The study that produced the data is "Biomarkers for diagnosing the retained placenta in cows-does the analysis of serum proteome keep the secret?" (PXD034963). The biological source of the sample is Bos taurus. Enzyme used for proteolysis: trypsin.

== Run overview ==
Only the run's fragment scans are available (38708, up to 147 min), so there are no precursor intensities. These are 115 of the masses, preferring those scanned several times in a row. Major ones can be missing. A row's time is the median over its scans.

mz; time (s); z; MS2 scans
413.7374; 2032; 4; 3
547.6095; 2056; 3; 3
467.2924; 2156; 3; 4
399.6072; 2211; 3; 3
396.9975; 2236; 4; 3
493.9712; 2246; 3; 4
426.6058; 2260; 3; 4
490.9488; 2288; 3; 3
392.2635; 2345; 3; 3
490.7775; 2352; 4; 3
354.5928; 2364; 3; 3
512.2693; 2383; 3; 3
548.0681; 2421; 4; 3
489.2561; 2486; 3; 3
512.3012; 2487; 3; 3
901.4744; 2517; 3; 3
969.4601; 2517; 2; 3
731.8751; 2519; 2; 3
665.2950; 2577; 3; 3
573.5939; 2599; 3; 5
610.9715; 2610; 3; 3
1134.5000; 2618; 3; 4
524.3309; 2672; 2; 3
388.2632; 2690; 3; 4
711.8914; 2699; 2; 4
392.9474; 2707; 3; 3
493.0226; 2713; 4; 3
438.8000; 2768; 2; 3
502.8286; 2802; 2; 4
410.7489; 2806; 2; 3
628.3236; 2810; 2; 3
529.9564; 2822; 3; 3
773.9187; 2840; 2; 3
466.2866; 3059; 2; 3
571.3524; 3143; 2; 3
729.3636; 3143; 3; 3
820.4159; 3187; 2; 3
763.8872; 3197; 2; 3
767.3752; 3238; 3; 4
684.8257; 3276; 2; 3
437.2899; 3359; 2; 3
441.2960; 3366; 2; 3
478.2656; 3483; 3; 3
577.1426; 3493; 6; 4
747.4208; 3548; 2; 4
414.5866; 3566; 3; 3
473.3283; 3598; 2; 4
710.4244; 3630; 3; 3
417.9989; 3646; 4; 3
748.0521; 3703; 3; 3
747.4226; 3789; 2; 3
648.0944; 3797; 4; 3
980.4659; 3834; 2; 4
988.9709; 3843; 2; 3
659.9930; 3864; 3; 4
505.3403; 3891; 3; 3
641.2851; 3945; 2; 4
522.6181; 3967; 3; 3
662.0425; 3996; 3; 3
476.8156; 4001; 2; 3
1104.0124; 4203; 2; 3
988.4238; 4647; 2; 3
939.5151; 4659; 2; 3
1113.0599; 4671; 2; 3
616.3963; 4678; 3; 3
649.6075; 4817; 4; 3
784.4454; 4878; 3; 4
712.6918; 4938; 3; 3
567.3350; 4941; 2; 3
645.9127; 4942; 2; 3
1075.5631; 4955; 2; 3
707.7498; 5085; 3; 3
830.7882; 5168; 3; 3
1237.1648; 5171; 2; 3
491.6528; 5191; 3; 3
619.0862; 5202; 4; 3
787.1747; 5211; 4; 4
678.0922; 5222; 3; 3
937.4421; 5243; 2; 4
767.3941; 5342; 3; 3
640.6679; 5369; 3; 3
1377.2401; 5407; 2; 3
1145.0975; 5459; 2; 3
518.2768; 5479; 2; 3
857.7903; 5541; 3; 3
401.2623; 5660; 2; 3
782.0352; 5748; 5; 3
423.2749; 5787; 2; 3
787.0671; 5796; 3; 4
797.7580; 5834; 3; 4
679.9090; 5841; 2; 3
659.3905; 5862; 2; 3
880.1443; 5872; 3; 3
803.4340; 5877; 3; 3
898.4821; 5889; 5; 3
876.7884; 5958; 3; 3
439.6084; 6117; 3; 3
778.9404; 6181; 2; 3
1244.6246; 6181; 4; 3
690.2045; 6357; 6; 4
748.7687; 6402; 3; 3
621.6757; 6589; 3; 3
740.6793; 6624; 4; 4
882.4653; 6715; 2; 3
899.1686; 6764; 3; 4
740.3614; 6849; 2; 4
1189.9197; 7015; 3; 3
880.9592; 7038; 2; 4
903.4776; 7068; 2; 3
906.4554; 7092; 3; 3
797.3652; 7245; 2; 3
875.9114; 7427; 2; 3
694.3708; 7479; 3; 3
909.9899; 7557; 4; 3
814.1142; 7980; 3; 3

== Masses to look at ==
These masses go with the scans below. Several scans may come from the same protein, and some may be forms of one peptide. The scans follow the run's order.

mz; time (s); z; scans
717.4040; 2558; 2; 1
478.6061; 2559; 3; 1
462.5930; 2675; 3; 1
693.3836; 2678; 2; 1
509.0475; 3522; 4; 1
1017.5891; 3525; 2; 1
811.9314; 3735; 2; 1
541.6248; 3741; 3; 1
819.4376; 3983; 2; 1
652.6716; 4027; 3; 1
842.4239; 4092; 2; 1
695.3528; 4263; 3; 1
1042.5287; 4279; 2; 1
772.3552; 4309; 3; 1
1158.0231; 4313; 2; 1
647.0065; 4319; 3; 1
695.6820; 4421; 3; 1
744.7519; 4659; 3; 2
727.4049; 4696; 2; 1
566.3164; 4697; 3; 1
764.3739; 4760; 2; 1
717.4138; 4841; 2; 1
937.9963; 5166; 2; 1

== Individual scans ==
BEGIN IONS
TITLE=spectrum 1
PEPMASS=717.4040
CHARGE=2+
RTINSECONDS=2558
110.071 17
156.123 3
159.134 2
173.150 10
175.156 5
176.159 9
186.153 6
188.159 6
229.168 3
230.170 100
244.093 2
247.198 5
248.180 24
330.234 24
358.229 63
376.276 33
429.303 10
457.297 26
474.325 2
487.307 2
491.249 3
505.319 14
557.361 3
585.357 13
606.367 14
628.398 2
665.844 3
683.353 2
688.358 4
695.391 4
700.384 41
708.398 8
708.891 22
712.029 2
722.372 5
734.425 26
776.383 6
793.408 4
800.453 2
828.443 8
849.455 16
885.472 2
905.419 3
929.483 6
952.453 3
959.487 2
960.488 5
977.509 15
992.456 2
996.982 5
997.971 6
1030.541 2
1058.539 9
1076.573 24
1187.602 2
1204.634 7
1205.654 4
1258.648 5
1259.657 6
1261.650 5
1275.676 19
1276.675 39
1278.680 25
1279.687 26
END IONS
Proposed peptides: {"[TMT6plex]-QVQDQTEK[TMT6plex]": 0.99}
Ion assignments:
230.170  whole tag
244.093  internal-QD
330.234  a1
358.229  b1
376.276  y1
429.303  a2
457.297  b2
487.307  y2-H2O
505.319  y2
557.361  a3
585.357  b3
606.367  y3
683.353  b4-NH3
700.384  b4
708.398  precursor-H2O++
708.891  precursor-NH3++
734.425  y4
800.453  a5
828.443  b5
849.455  y5
929.483  b6
960.488  y6-NH3
977.509  y6
1030.541  a7
1058.539  b7
1076.573  y7

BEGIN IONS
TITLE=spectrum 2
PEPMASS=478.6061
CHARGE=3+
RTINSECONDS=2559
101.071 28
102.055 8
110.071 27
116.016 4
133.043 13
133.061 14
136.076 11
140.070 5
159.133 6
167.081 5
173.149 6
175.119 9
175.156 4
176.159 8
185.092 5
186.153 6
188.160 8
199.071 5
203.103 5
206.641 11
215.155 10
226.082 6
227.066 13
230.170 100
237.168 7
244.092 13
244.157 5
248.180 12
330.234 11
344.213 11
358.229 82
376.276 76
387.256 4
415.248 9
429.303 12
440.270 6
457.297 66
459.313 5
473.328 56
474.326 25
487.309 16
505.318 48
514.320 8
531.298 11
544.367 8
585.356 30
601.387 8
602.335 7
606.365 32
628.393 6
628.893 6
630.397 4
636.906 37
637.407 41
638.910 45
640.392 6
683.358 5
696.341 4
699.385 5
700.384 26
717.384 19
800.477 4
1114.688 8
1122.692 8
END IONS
Same neutral mass as scan 1, at another charge and at about the same time. The peaks in common include that scan's b1, b2, b3, b4, y1, y2 and y3.
Proposed peptides: {"[TMT6plex]-QVQDQTEK[TMT6plex]": 0.99}
Ion assignments:
101.071  imm. Q
102.055  imm. E
230.170  whole tag
244.157  y2-H2O++
330.234  a1
358.229  b1
376.276  y1
429.303  a2
440.270  b2-NH3
457.297  b2
487.309  y2-H2O
505.318  y2
585.356  b3
606.365  y3
683.358  b4-NH3
700.384  b4

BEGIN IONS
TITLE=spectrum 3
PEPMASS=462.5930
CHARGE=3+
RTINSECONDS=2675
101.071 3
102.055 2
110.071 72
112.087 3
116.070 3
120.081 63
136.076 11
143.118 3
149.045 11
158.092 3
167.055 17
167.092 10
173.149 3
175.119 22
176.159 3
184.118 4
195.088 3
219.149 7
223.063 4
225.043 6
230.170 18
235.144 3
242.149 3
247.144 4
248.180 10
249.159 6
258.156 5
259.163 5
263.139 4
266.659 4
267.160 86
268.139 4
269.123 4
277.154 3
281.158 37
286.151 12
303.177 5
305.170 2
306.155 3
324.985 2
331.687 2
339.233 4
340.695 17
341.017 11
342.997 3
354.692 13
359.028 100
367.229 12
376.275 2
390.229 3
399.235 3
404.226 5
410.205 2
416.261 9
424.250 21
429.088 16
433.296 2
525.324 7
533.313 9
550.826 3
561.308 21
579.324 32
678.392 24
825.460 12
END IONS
Proposed peptides: {"[TMT6plex]-HGHFVYIQR": 0.99}
Ion assignments:
101.071  imm. Q
110.071  imm. H
112.087  imm. R-NH3
120.081  imm. F
136.076  imm. Y
158.092  y1-NH3
167.092  internal-GH-CO
175.119  y1
184.118  b1++
195.088  internal-GH
219.149  internal-FV-CO
230.170  whole tag
235.144  internal-VY-CO
242.149  internal-IQ
247.144  internal-FV
249.159  internal-YI-CO
263.139  internal-VY
277.154  internal-YI
281.158  b3++
286.151  y2-NH3
303.177  y2
339.233  a1
354.692  b4++
367.229  b1
399.235  y3-NH3
404.226  b5++
410.205  internal-FVY
416.261  y3
424.250  b2
533.313  a3
561.308  b3
579.324  y4
678.392  y5
825.460  y6

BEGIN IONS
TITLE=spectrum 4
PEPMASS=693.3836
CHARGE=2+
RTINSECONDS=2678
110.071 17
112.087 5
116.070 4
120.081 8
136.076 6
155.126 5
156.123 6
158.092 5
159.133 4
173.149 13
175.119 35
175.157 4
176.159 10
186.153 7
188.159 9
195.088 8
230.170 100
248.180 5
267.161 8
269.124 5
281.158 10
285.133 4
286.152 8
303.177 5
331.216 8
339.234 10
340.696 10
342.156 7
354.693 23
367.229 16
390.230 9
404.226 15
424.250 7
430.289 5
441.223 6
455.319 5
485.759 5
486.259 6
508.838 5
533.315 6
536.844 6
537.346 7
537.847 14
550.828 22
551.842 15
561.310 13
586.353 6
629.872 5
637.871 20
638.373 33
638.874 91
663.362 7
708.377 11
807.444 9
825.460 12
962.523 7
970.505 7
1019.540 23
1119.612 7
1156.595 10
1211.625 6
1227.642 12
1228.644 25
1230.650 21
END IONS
The same neutral mass as scan 3, at another charge and at about the same time. Shared peaks include that scan's b1, b2, b3, b4++, b5++, y1, y2 and y6.
Proposed peptides: {"[TMT6plex]-HGHFVYIQR": 0.99}
Ion assignments:
110.071  imm. H
112.087  imm. R-NH3
120.081  imm. F
136.076  imm. Y
158.092  y1-NH3
175.119  y1
230.170  whole tag
286.152  y2-NH3
303.177  y2
339.234  a1
342.156  internal-GHF
354.693  b4++
367.229  b1
404.226  b5++
424.250  b2
441.223  internal-GHFV
485.759  b6++
486.259  b6++ 13C
533.315  a3
561.310  b3
708.377  b4
807.444  b5
825.460  y6
962.523  y7
970.505  b6
1019.540  y8

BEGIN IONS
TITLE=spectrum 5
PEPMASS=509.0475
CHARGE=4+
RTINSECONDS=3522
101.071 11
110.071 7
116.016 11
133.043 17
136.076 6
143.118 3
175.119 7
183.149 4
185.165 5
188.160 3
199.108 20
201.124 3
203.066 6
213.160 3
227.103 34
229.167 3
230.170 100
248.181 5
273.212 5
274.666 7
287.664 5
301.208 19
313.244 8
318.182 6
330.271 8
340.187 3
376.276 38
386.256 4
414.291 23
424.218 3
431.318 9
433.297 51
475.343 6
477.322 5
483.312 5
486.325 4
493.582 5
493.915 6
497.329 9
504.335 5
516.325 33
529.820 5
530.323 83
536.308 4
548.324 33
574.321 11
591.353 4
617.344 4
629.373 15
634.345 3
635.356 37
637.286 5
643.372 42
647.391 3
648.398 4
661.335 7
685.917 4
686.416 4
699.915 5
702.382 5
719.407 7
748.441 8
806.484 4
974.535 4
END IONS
Proposed peptides: {"[TMT6plex]-ALC[Carbamidomethyl]QK[TMT6plex]PEISN[Deamidated]GK[TMT6plex]": 0.99}
Ion assignments:
101.071  imm. Q
133.043  imm. C(cam)
199.108  internal-PE-CO
201.124  internal-IS
203.066  internal-SN[Deamidated]
227.103  internal-PE
230.170  whole tag
273.212  a1
274.666  y3++
301.208  b1
318.182  y4++
340.187  internal-PEI
376.276  y1
414.291  b2
433.297  y2
486.325  internal-QK[TMT6plex]
530.323  b5++
548.324  y3
574.321  b3
617.344  y4-H2O
635.356  y4
643.372  b7++
699.915  b8++
702.382  b4
748.441  y5
974.535  y7

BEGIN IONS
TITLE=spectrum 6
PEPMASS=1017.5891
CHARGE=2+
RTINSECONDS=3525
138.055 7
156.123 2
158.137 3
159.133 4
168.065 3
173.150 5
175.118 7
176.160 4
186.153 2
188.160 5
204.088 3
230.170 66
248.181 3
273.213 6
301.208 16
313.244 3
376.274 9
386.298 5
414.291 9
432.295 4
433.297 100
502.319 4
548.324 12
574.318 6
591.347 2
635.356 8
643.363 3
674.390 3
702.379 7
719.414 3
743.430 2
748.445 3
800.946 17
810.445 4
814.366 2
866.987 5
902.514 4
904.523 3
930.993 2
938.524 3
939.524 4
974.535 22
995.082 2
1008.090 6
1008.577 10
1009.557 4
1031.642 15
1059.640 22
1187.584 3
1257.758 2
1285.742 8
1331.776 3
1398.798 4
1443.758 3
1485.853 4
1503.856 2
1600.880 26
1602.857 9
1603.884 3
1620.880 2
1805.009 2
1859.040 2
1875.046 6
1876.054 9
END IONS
Proposed peptides: {"[TMT6plex]-ALC[Carbamidomethyl]QK[TMT6plex]PEISN[Deamidated]GK[TMT6plex] picked at isotope +1": 0.90}
Ion assignments:
230.170  whole tag
273.213  a1
301.208  b1
376.274  y1
386.298  a2
414.291  b2
433.297  y2
548.324  y3
574.318  b3
635.356  y4
643.363  b7++
674.390  a4
702.379  b4
743.430  b9++
748.445  y5
800.946  b10++
810.445  y10++
866.987  y11++
974.535  y7
1008.090  precursor-H2O++
1008.577  precursor-NH3++
1031.642  a5
1059.640  b5
1285.742  b7
1485.853  b9
1600.880  b10
1602.857  y10-NH3

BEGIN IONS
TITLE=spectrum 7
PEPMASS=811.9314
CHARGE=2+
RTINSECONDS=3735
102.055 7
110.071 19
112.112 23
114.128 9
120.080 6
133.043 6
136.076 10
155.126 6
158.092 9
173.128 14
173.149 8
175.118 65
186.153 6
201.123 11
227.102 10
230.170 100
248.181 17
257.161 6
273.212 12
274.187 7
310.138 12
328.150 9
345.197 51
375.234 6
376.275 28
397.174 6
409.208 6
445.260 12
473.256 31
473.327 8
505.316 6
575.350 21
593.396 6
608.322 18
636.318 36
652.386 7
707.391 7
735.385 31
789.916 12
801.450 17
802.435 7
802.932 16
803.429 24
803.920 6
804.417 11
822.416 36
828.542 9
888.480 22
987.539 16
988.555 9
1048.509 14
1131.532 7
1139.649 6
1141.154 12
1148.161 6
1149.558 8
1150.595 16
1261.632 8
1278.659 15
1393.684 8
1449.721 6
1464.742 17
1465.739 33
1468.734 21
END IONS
Proposed peptides: {"[TMT6plex]-DQYVSPETVTVR": 0.99}
Ion assignments:
102.055  imm. E
136.076  imm. Y
158.092  y1-NH3
173.128  internal-TV-CO
175.118  y1
201.123  internal-TV
227.102  internal-PE
230.170  whole tag
257.161  y2-NH3
274.187  y2
310.138  internal-PET-H2O
328.150  internal-PET
345.197  b1
375.234  y3
445.260  a2
473.256  b2
575.350  y5
608.322  a3
636.318  b3
707.391  a4
735.385  b4
801.450  y7
802.932  precursor-H2O++
803.429  precursor-H2O++ 13C
822.416  b5
888.480  y8
987.539  y9
1048.509  b7
1149.558  b8
1150.595  y10
1261.632  y11-NH3
1278.659  y11

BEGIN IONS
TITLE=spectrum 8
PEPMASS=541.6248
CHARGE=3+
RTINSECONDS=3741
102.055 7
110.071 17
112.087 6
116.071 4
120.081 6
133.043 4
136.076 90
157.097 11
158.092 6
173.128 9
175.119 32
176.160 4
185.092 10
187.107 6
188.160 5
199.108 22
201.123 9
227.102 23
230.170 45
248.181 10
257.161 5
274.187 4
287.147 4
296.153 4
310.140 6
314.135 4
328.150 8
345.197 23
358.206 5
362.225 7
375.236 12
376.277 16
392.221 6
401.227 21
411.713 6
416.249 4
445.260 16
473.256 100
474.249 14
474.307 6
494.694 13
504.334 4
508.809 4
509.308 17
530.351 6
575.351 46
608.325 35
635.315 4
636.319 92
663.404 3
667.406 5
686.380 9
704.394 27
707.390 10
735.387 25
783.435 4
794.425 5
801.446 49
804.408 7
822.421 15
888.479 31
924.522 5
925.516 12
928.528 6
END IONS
The same neutral mass as scan 7, in a different charge state and at about the same time. The peaks in common include scan 7's b4, b5, y1, y2, y3, y5, y7 and y8.
Proposed peptides: {"[TMT6plex]-DQYVSPETVTVR": 0.99}
Ion assignments:
102.055  imm. E
112.087  imm. R-NH3
136.076  imm. Y
157.097  internal-SP-CO
158.092  y1-NH3
173.128  internal-TV-CO
175.119  y1
185.092  internal-SP
187.107  internal-VS
199.108  internal-PE-CO
201.123  internal-TV
227.102  internal-PE
230.170  whole tag
257.161  y2-NH3
274.187  y2
310.140  internal-PET-H2O
314.135  internal-SPE
328.150  internal-PET
345.197  b1
358.206  y3-NH3
375.236  y3
392.221  y7-H2O++
401.227  y7++
445.260  a2
473.256  b2
474.307  y4
575.351  y5
608.325  a3
636.319  b3
686.380  y6-H2O
704.394  y6
707.390  a4
735.387  b4
783.435  y7-H2O
794.425  a5
801.446  y7
804.408  b5-H2O
822.421  b5
888.479  y8

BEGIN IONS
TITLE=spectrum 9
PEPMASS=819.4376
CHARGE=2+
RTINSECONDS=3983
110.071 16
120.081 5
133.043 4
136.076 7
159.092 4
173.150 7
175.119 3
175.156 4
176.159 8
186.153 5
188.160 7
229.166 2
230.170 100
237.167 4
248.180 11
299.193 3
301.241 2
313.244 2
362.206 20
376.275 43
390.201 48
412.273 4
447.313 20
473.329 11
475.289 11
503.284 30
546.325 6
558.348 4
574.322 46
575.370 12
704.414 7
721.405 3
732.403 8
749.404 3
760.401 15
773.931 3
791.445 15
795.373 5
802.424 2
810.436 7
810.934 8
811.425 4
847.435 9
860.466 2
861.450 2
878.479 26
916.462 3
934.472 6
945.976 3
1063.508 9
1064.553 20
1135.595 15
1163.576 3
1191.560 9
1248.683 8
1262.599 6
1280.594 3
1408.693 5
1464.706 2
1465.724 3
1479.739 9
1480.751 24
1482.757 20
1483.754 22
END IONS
Proposed peptides: {"[TMT6plex]-C[Carbamidomethyl]LAWSSEQAK[TMT6plex]": 0.99}
Ion assignments:
133.043  imm. C(cam)
159.092  imm. W
230.170  whole tag
362.206  a1
376.275  y1
390.201  b1
447.313  y2
475.289  a2
503.284  b2
546.325  a3
558.348  y3-NH3
574.322  b3
575.370  y3
704.414  y4
732.403  a4
760.401  b4
791.445  y5
810.436  precursor-H2O++
810.934  precursor-NH3++
847.435  b5
860.466  y6-H2O
861.450  y6-NH3
878.479  y6
916.462  b6-H2O
934.472  b6
1063.508  b7
1064.553  y7
1135.595  y8
1163.576  a8
1191.560  b8
1248.683  y9
1262.599  b9

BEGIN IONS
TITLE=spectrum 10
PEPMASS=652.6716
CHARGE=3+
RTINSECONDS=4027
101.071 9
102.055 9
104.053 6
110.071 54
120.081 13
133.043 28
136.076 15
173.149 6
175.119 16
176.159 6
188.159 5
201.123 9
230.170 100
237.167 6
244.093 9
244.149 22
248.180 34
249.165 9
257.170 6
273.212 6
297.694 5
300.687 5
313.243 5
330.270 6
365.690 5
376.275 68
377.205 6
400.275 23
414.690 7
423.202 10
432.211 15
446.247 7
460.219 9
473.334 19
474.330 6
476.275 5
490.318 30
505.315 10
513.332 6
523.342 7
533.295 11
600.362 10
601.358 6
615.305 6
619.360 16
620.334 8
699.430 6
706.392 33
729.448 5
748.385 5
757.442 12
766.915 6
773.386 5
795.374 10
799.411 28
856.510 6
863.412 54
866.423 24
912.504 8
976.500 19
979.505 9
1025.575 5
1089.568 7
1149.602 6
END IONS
Proposed peptides: {"[TMT6plex]-M[Oxidation]VGSQDILC[Carbamidomethyl]SENK[TMT6plex] picked at isotope +1": 0.99}
Ion assignments:
101.071  imm. Q
102.055  imm. E
104.053  imm. M
133.043  imm. C(cam)
230.170  whole tag
376.275  y1
377.205  b1
476.275  b2
490.318  y2
533.295  b3
619.360  y3
706.392  y4
748.385  b5
799.411  b6-CH4SO
863.412  b6
866.423  y5
976.500  b7
979.505  y6
1025.575  b8-CH4SO

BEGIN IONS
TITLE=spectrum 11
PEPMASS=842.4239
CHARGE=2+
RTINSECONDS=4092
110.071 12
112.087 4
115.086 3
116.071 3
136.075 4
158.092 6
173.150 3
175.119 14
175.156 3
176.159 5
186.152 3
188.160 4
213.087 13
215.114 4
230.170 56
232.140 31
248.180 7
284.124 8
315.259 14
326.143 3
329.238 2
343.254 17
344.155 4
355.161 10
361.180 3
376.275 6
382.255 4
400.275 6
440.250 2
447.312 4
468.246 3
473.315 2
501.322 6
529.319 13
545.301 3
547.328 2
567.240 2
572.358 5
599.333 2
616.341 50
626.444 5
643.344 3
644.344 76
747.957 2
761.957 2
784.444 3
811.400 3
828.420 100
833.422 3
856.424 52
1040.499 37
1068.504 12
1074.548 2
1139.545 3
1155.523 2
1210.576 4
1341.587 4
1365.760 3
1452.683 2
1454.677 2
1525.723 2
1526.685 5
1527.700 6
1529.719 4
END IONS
Proposed peptides: {"[TMT6plex]-LGEDPDPDAAIEGR": 0.99}
Ion assignments:
112.087  imm. R-NH3
158.092  y1-NH3
175.119  y1
213.087  internal-DP
215.114  y2-NH3
230.170  whole tag
232.140  y2
284.124  internal-PDA
315.259  a1
343.254  b1
344.155  y3-NH3
355.161  internal-PDAA
361.180  y3
400.275  b2
468.246  internal-PDAAI
501.322  a3
529.319  b3
545.301  y5
567.240  internal-PDPDAA
616.341  y6
644.344  b4
811.400  y8-NH3
828.420  y8
833.422  precursor-H2O++
856.424  b6
1040.499  y10
1068.504  b8
1139.545  b9
1155.523  y11
1210.576  b10
1341.587  y13

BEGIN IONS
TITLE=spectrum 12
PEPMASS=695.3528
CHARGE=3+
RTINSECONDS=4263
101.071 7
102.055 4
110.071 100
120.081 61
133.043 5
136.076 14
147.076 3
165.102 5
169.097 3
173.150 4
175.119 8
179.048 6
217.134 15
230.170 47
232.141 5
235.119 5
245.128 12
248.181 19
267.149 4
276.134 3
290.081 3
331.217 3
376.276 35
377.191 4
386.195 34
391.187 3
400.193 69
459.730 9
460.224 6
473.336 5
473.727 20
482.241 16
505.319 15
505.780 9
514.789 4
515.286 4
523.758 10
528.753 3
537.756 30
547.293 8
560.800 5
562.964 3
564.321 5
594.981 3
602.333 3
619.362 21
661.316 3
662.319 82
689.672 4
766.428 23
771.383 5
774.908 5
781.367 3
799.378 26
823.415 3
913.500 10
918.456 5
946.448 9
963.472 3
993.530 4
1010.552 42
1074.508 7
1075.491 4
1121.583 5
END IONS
Proposed peptides: {"[TMT6plex]-TSEDHFQPFFNEK[TMT6plex]": 0.99}
Ion assignments:
101.071  imm. Q
102.055  imm. E
110.071  imm. H
120.081  imm. F
217.134  internal-PF-CO
230.170  whole tag
245.128  internal-PF
276.134  internal-FQ
331.217  b1
376.276  y1
391.187  b5-H2O++
400.193  b5++
473.727  b6++
505.319  y2
505.780  y6++
528.753  b7-H2O++
537.756  b7++
547.293  b3
560.800  y7-H2O++
602.333  y3-NH3
619.362  y3
662.319  b4
766.428  y4
771.383  a5
781.367  b5-H2O
799.378  b5
913.500  y5
918.456  a6
946.448  b6
993.530  y6-NH3
1010.552  y6
1074.508  b7
1121.583  y7-NH3

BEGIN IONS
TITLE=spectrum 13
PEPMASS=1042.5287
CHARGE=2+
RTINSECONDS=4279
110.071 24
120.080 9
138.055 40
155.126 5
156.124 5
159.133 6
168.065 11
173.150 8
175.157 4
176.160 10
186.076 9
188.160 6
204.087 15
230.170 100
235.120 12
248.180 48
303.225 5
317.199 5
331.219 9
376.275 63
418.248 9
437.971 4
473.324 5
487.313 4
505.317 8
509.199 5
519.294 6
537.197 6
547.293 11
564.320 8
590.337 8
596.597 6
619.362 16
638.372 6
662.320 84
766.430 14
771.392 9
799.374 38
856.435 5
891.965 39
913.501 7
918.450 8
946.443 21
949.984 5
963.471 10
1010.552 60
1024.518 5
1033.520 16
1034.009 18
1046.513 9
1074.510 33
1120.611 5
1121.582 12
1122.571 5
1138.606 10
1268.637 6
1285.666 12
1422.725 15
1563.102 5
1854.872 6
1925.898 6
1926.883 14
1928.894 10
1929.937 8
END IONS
The same neutral mass as scan 12, at another charge and at about the same time. Shared peaks include that scan's b6, b7, y1, y2, y3, y4, y5 and y6.
Proposed peptides: {"[TMT6plex]-TSEDHFQPFFNEK[TMT6plex]": 0.99}
Ion assignments:
110.071  imm. H
120.080  imm. F
230.170  whole tag
303.225  a1
331.219  b1
376.275  y1
418.248  b2
487.313  y2-H2O
505.317  y2
519.294  a3
547.293  b3
619.362  y3
662.320  b4
766.430  y4
799.374  b5
913.501  y5
918.450  a6
946.443  b6
1010.552  y6
1033.520  precursor-H2O++
1034.009  precursor-NH3++
1046.513  a7
1074.510  b7
1120.611  y7-H2O
1121.582  y7-NH3
1138.606  y7
1268.637  y8-NH3
1285.666  y8
1422.725  y9

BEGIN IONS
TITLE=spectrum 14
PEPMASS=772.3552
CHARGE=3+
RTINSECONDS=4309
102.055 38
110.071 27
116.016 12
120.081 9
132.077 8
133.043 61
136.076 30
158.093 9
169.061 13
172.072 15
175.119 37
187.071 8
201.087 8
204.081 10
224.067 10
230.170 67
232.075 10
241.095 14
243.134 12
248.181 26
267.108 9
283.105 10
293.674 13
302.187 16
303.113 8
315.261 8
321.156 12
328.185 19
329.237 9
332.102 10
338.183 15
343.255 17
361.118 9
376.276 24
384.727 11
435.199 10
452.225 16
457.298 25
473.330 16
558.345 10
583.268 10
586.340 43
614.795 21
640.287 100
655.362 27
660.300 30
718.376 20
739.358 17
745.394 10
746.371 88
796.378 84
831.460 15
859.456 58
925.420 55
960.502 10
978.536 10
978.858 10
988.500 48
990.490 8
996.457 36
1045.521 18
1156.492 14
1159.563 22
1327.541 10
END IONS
Proposed peptides: {"[TMT6plex]-LNEC[Carbamidomethyl]LEGNC[Carbamidomethyl]AEGVGMNYR": 0.99}
Ion assignments:
102.055  imm. E
133.043  imm. C(cam)
136.076  imm. Y
158.093  y1-NH3
169.061  internal-EG-H2O
172.072  internal-GN
175.119  y1
187.071  internal-EG
201.087  internal-AE
204.081  internal-C[Carbamidomethyl]A-CO
230.170  whole tag
232.075  internal-C[Carbamidomethyl]A
243.134  internal-LE
303.113  internal-GMN
315.261  a1
321.156  y2-NH3
332.102  internal-GNC[Carbamidomethyl]
338.183  y2
343.255  b1
361.118  internal-C[Carbamidomethyl]AE
435.199  y3-NH3
452.225  y3
457.298  b2
558.345  a3
583.268  y4
586.340  b3
640.287  y5
718.376  a4
739.358  y6
746.371  b4
796.378  y7
831.460  a5
859.456  b5
925.420  y8
960.502  a6
988.500  b6
996.457  y9
1045.521  b7
1156.492  y10
1159.563  b8

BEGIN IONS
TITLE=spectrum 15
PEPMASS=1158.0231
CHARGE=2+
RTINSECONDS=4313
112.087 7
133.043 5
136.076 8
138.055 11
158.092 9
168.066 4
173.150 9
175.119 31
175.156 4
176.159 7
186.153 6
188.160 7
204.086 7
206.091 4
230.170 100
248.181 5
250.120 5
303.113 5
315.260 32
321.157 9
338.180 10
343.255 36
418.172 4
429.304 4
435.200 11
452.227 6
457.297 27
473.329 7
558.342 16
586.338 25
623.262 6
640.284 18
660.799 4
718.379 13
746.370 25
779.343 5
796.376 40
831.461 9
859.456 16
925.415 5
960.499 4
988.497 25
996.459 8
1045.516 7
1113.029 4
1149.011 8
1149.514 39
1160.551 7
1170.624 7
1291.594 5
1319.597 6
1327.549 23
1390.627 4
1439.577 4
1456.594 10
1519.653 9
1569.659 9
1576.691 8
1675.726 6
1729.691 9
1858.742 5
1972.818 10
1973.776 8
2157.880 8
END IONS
Same neutral mass as scan 14, in a different charge state and at about the same time. Shared peaks include scan 14's b7, y1, y2, y3, y5, y7, y8 and y9.
Proposed peptides: {"[TMT6plex]-LNEC[Carbamidomethyl]LEGNC[Carbamidomethyl]AEGVGMNYR": 0.99}
Ion assignments:
112.087  imm. R-NH3
133.043  imm. C(cam)
136.076  imm. Y
158.092  y1-NH3
175.119  y1
230.170  whole tag
303.113  internal-GMN
315.260  a1
321.157  y2-NH3
338.180  y2
343.255  b1
429.304  a2
435.200  y3-NH3
452.227  y3
457.297  b2
558.342  a3
586.338  b3
623.262  y5-NH3
640.284  y5
718.379  a4
746.370  b4
779.343  y7-NH3
796.376  y7
831.461  a5
859.456  b5
925.415  y8
960.499  a6
988.497  b6
996.459  y9
1045.516  b7
1149.011  precursor-H2O++
1149.514  precursor-NH3++
1291.594  a9
1319.597  b9
1327.549  y12
1390.627  b10
1439.577  y13-NH3
1456.594  y13
1519.653  b11
1569.659  y14
1576.691  b12
1729.691  y15
1858.742  y16
1972.818  y17

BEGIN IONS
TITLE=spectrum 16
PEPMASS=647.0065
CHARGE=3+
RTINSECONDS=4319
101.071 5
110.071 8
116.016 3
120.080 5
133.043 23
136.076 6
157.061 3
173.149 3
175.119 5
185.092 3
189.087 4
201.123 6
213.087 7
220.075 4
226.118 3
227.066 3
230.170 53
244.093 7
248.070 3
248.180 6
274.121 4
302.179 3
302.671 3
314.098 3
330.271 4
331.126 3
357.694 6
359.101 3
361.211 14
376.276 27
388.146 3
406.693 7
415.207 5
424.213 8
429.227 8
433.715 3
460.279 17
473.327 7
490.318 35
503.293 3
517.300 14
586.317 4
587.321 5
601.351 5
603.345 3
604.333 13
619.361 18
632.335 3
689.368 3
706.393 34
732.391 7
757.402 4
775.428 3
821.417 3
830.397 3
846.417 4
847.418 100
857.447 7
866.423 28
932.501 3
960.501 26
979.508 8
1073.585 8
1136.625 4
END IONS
Proposed peptides: {"[TMT6plex]-MVGSQDILC[Carbamidomethyl]SENK[TMT6plex]": 0.99}
Ion assignments:
101.071  imm. Q
133.043  imm. C(cam)
220.075  internal-C[Carbamidomethyl]S-CO
230.170  whole tag
244.093  internal-QD
248.070  internal-C[Carbamidomethyl]S
274.121  internal-LC[Carbamidomethyl]
331.126  internal-SQD
361.211  b1
376.276  y1
388.146  internal-GSQD
433.715  y5++
460.279  b2
490.318  y2
517.300  b3
586.317  b4-H2O
601.351  y3-H2O
604.333  b4
619.361  y3
689.368  y4-NH3
706.393  y4
732.391  b5
830.397  b6-NH3
847.418  b6
866.423  y5
932.501  a7
960.501  b7
979.508  y6
1073.585  b8

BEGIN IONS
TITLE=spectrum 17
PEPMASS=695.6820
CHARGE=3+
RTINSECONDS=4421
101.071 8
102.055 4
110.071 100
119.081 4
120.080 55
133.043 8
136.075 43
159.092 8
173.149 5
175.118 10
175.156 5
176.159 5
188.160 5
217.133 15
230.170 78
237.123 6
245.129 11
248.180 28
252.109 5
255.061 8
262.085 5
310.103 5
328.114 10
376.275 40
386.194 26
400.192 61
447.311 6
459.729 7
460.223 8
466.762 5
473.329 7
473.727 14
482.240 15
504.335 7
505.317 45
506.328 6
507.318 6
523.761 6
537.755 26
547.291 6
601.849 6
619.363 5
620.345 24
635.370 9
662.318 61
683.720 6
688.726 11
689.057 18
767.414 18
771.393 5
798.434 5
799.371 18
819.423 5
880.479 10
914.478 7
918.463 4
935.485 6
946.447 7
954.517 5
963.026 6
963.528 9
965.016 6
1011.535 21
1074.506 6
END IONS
Compared with scan 13, the neutral mass is about 0.98 Da heavier. Recurring here: that scan's b3, b4, b5, b6, b7, y1 and y2. Shifted by that mass: that scan's y3 to 620.345, y4 to 767.414, y5 to 914.478, y6 to 1011.535.
Proposed peptides: {"[TMT6plex]-TSEDHFQPFFN[Deamidated]EK[TMT6plex]": 0.99}
Ion assignments:
101.071  imm. Q
102.055  imm. E
110.071  imm. H
120.080  imm. F
217.133  internal-PF-CO
230.170  whole tag
245.129  internal-PF
376.275  y1
400.192  b5++
473.727  b6++
505.317  y2
537.755  b7++
547.291  b3
620.345  y3
662.318  b4
767.414  y4
799.371  b5
914.478  y5
946.447  b6
1011.535  y6
1074.506  b7

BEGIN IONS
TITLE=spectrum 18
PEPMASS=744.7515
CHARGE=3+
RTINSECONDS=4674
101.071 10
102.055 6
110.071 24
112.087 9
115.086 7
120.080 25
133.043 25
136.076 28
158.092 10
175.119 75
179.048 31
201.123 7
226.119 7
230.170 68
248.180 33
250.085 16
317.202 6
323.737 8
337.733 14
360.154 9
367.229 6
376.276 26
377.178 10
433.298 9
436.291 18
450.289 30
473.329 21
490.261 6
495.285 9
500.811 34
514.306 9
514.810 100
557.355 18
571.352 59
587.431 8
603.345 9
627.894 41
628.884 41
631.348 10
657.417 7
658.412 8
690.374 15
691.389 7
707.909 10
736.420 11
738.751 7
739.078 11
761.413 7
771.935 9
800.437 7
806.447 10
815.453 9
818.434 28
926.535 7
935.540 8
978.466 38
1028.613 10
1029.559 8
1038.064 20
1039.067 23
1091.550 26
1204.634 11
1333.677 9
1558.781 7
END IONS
Proposed peptides: {"[TMT6plex]-K[TMT6plex]SPQELLC[Carbamidomethyl]GASLISDR": 0.99}
Ion assignments:
101.071  imm. Q
102.055  imm. E
112.087  imm. R-NH3
133.043  imm. C(cam)
158.092  y1-NH3
175.119  y1
201.123  internal-SL
226.119  internal-PQ
230.170  whole tag
337.733  b2++
360.154  y3-NH3
377.178  y3
450.289  b4++
490.261  y4
514.810  b5++
571.352  b6++
587.431  b1
603.345  y5
627.894  b7++
690.374  y6
707.909  b8++
736.420  b9++
738.751  precursor-H2O+++
739.078  precursor-NH3+++
761.413  y7
771.935  b10++
806.447  b11-H2O++
815.453  b11++
818.434  y8
978.466  y9
1028.613  b5
1029.559  b15++
1091.550  y10
1204.634  y11
1333.677  y12
1558.781  y14

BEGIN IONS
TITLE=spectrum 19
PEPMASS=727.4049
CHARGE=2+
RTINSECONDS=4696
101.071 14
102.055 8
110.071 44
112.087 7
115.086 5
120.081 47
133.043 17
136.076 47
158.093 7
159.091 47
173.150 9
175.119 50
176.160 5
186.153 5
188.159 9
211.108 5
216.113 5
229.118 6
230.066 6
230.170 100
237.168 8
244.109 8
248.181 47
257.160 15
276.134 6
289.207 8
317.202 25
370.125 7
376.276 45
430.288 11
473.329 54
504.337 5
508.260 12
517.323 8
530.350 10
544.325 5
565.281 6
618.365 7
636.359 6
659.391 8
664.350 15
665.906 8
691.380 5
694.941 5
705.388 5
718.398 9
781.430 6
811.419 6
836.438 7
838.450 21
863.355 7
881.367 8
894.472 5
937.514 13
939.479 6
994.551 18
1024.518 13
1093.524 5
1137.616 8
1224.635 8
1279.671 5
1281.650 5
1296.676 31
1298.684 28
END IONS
Proposed peptides: {"[TMT6plex]-SLSSEMDVK[TMT6plex]": 0.35, "another sequence or form": 0.65}
Ion assignments:
102.055  imm. E
230.170  whole tag
289.207  a1
317.202  b1
376.276  y1
430.288  b2
517.323  b3
718.398  precursor-H2O++
1024.518  y7
1137.616  y8

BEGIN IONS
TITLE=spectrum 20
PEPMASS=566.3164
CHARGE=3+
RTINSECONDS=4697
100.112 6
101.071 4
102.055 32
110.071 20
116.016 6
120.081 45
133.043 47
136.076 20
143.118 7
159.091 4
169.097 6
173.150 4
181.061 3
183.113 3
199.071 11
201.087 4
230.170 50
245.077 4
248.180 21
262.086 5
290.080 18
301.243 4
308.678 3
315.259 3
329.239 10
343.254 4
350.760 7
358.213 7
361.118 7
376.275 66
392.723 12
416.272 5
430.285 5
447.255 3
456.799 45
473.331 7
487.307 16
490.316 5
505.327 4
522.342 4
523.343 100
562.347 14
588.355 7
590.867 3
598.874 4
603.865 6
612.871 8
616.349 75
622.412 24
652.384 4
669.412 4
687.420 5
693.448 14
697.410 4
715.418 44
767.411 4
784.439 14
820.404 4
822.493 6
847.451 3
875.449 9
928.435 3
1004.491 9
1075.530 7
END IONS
Proposed peptides: {"[TMT6plex]-VSAEVC[Carbamidomethyl]EAVFK[TMT6plex]": 0.99}
Ion assignments:
102.055  imm. E
120.081  imm. F
133.043  imm. C(cam)
201.087  internal-AE
230.170  whole tag
262.086  internal-C[Carbamidomethyl]E-CO
290.080  internal-C[Carbamidomethyl]E
301.243  a1
329.239  b1
361.118  internal-C[Carbamidomethyl]EA
376.275  y1
416.272  b2
487.307  b3
523.343  y2
588.355  a4
616.349  b4
622.412  y3
687.420  a5
693.448  y4
697.410  b5-H2O
715.418  b5
822.493  y5
847.451  a6
875.449  b6
1004.491  b7
1075.530  b8

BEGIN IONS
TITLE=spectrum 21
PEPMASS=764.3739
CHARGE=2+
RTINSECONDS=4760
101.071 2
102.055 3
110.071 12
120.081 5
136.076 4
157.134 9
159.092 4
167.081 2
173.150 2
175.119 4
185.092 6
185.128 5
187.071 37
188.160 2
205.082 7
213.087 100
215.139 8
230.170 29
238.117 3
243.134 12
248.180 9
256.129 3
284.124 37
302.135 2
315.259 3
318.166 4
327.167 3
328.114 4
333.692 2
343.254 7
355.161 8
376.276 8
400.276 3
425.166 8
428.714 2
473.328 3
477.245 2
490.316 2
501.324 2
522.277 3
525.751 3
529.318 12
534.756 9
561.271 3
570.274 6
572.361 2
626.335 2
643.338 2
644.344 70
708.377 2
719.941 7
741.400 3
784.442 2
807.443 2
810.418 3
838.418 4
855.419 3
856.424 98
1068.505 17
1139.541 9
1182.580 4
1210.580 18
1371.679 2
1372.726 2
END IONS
Against scan 11, this peptide measures about 156.10 Da lighter. Shared peaks include that scan's b1, b2, b3, b4, b6, b8, b9 and b10. Shifted by that mass: scan 11's y3 to 205.082 (y2 here).
Proposed peptides: {"[TMT6plex]-LGEDPDPDAAIEG": 0.99}
Ion assignments:
102.055  imm. E
157.134  internal-AI-CO
185.092  internal-DP-CO
185.128  internal-AI
187.071  y2-H2O
205.082  y2
213.087  internal-DP
215.139  internal-IE-CO
230.170  whole tag
243.134  internal-IE
284.124  internal-PDA
315.259  a1
318.166  y3
328.114  internal-DPD
343.254  b1
355.161  internal-PDAA
400.276  b2
425.166  internal-DPDP
501.324  a3
529.318  b3
626.335  b4-H2O
644.344  b4
741.400  b5
838.418  b6-H2O
856.424  b6
1068.505  b8
1139.541  b9
1182.580  a10
1210.580  b10

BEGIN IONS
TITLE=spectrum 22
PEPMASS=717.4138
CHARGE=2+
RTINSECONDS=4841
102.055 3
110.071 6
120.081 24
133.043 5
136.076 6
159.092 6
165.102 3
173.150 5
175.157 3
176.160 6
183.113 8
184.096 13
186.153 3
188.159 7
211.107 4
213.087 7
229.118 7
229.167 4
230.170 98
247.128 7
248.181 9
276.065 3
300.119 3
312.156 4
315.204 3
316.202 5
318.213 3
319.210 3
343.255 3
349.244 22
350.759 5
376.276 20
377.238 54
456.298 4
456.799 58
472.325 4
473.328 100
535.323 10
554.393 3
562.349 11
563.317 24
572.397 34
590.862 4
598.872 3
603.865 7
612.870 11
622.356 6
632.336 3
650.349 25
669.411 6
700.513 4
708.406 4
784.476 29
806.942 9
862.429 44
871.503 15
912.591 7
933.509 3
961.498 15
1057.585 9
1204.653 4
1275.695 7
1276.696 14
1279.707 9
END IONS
Proposed peptides: {"[TMT6plex]-FWSPDVPK[TMT6plex]": 0.99}
Ion assignments:
120.081  imm. F
159.092  imm. W
213.087  internal-PD
230.170  whole tag
300.119  internal-SPD
312.156  internal-PDV
349.244  a1
376.276  y1
377.238  b1
456.298  y2-NH3
473.328  y2
535.323  a2
563.317  b2
572.397  y3
622.356  a3
632.336  b3-H2O
650.349  b3
669.411  y4-H2O
708.406  precursor-H2O++
784.476  y5
862.429  b5
871.503  y6
933.509  a6
961.498  b6
1057.585  y7

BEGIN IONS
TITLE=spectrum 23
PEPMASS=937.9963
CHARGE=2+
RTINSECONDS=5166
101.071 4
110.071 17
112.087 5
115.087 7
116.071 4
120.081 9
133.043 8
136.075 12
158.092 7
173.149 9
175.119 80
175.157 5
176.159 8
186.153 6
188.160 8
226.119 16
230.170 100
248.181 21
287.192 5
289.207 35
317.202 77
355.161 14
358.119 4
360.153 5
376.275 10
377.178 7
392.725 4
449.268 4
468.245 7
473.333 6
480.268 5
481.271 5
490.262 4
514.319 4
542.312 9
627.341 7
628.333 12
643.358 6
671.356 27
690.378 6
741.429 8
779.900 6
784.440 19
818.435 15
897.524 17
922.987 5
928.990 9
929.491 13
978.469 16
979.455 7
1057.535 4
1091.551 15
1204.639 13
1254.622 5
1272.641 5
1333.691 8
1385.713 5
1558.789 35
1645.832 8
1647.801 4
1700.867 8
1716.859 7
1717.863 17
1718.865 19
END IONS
Compared with scan 18, this peptide measures about 357.25 Da lighter. Shared peaks include that scan's y4, y6, y8, y9, y10, y11, y12 and y14. Shifted by that mass: scan 18's b5 to 671.356 (b4 here).
Proposed peptides: {"[TMT6plex]-SPQELLC[Carbamidomethyl]GASLISDR": 0.99}
Ion assignments:
101.071  imm. Q
112.087  imm. R-NH3
133.043  imm. C(cam)
158.092  y1-NH3
175.119  y1
226.119  internal-PQ
230.170  whole tag
289.207  a1
317.202  b1
355.161  internal-PQE
360.153  y3-NH3
377.178  y3
468.245  internal-PQEL
490.262  y4
514.319  a3
542.312  b3
643.358  a4
671.356  b4
690.378  y6
779.900  y14++
784.440  b5
818.435  y8
897.524  b6
928.990  precursor-H2O++
929.491  precursor-NH3++
978.469  y9
1091.551  y10
1204.639  y11
1272.641  b10
1333.691  y12
1558.789  y14
1700.867  b14

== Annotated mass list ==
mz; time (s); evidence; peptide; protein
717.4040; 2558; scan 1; [TMT6plex]-QVQDQTEK[TMT6plex]; F2
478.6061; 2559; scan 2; [TMT6plex]-QVQDQTEK[TMT6plex]; F2
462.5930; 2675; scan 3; [TMT6plex]-HGHFVYIQR; Sushi domain-containing protein (G3N0S9)
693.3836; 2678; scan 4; [TMT6plex]-HGHFVYIQR; Sushi domain-containing protein (G3N0S9)
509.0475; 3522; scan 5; [TMT6plex]-ALC[Carbamidomethyl]QK[TMT6plex]PEISN[Deamidated]GK[TMT6plex]; Sushi domain-containing protein (G3N0S9)
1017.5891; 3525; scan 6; [TMT6plex]-ALC[Carbamidomethyl]QK[TMT6plex]PEISN[Deamidated]GK[TMT6plex] picked at isotope +1; Sushi domain-containing protein (G3N0S9)
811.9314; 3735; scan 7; [TMT6plex]-DQYVSPETVTVR; Sushi domain-containing protein (G3N0S9)
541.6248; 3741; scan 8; [TMT6plex]-DQYVSPETVTVR; Sushi domain-containing protein (G3N0S9)
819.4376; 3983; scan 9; [TMT6plex]-C[Carbamidomethyl]LAWSSEQAK[TMT6plex]; F2
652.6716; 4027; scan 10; [TMT6plex]-M[Oxidation]VGSQDILC[Carbamidomethyl]SENK[TMT6plex] picked at isotope +1; Sushi domain-containing protein (G3N0S9)
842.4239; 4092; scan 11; [TMT6plex]-LGEDPDPDAAIEGR; F2
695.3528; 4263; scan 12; [TMT6plex]-TSEDHFQPFFNEK[TMT6plex]; F2
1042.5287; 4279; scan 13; [TMT6plex]-TSEDHFQPFFNEK[TMT6plex]; F2
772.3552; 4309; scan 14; [TMT6plex]-LNEC[Carbamidomethyl]LEGNC[Carbamidomethyl]AEGVGMNYR; F2
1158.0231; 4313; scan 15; [TMT6plex]-LNEC[Carbamidomethyl]LEGNC[Carbamidomethyl]AEGVGMNYR; F2
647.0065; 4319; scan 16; [TMT6plex]-MVGSQDILC[Carbamidomethyl]SENK[TMT6plex]; Sushi domain-containing protein (G3N0S9)
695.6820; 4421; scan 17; [TMT6plex]-TSEDHFQPFFN[Deamidated]EK[TMT6plex]; F2
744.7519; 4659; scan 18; [TMT6plex]-K[TMT6plex]SPQELLC[Carbamidomethyl]GASLISDR; F2
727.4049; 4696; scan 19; [TMT6plex]-SLSSEMDVK[TMT6plex] (only a guess); -
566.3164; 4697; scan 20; [TMT6plex]-VSAEVC[Carbamidomethyl]EAVFK[TMT6plex]; Sushi domain-containing protein (G3N0S9)
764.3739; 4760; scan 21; [TMT6plex]-LGEDPDPDAAIEG; F2
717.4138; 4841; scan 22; [TMT6plex]-FWSPDVPK[TMT6plex]; Sushi domain-containing protein (G3N0S9)
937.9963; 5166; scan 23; [TMT6plex]-SPQELLC[Carbamidomethyl]GASLISDR; F2

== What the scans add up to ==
- Scans 1, 2, 9, 11, 12, 13, 14, 15, 17, 18, 21 and 23: 8 peptides of Prothrombin (F2, P00735). These scans cover residues 101-118, 235-244, 304-330, 349-356 and 387-402 of its 625 residues.
- Scans 3, 4, 5, 6, 7, 8, 10, 16, 20 and 22: 6 peptides of Sushi domain-containing protein (G3N0S9). These scans cover residues 35-43, 83-94, 100-111, 118-138 and 142-152 of its 192 residues.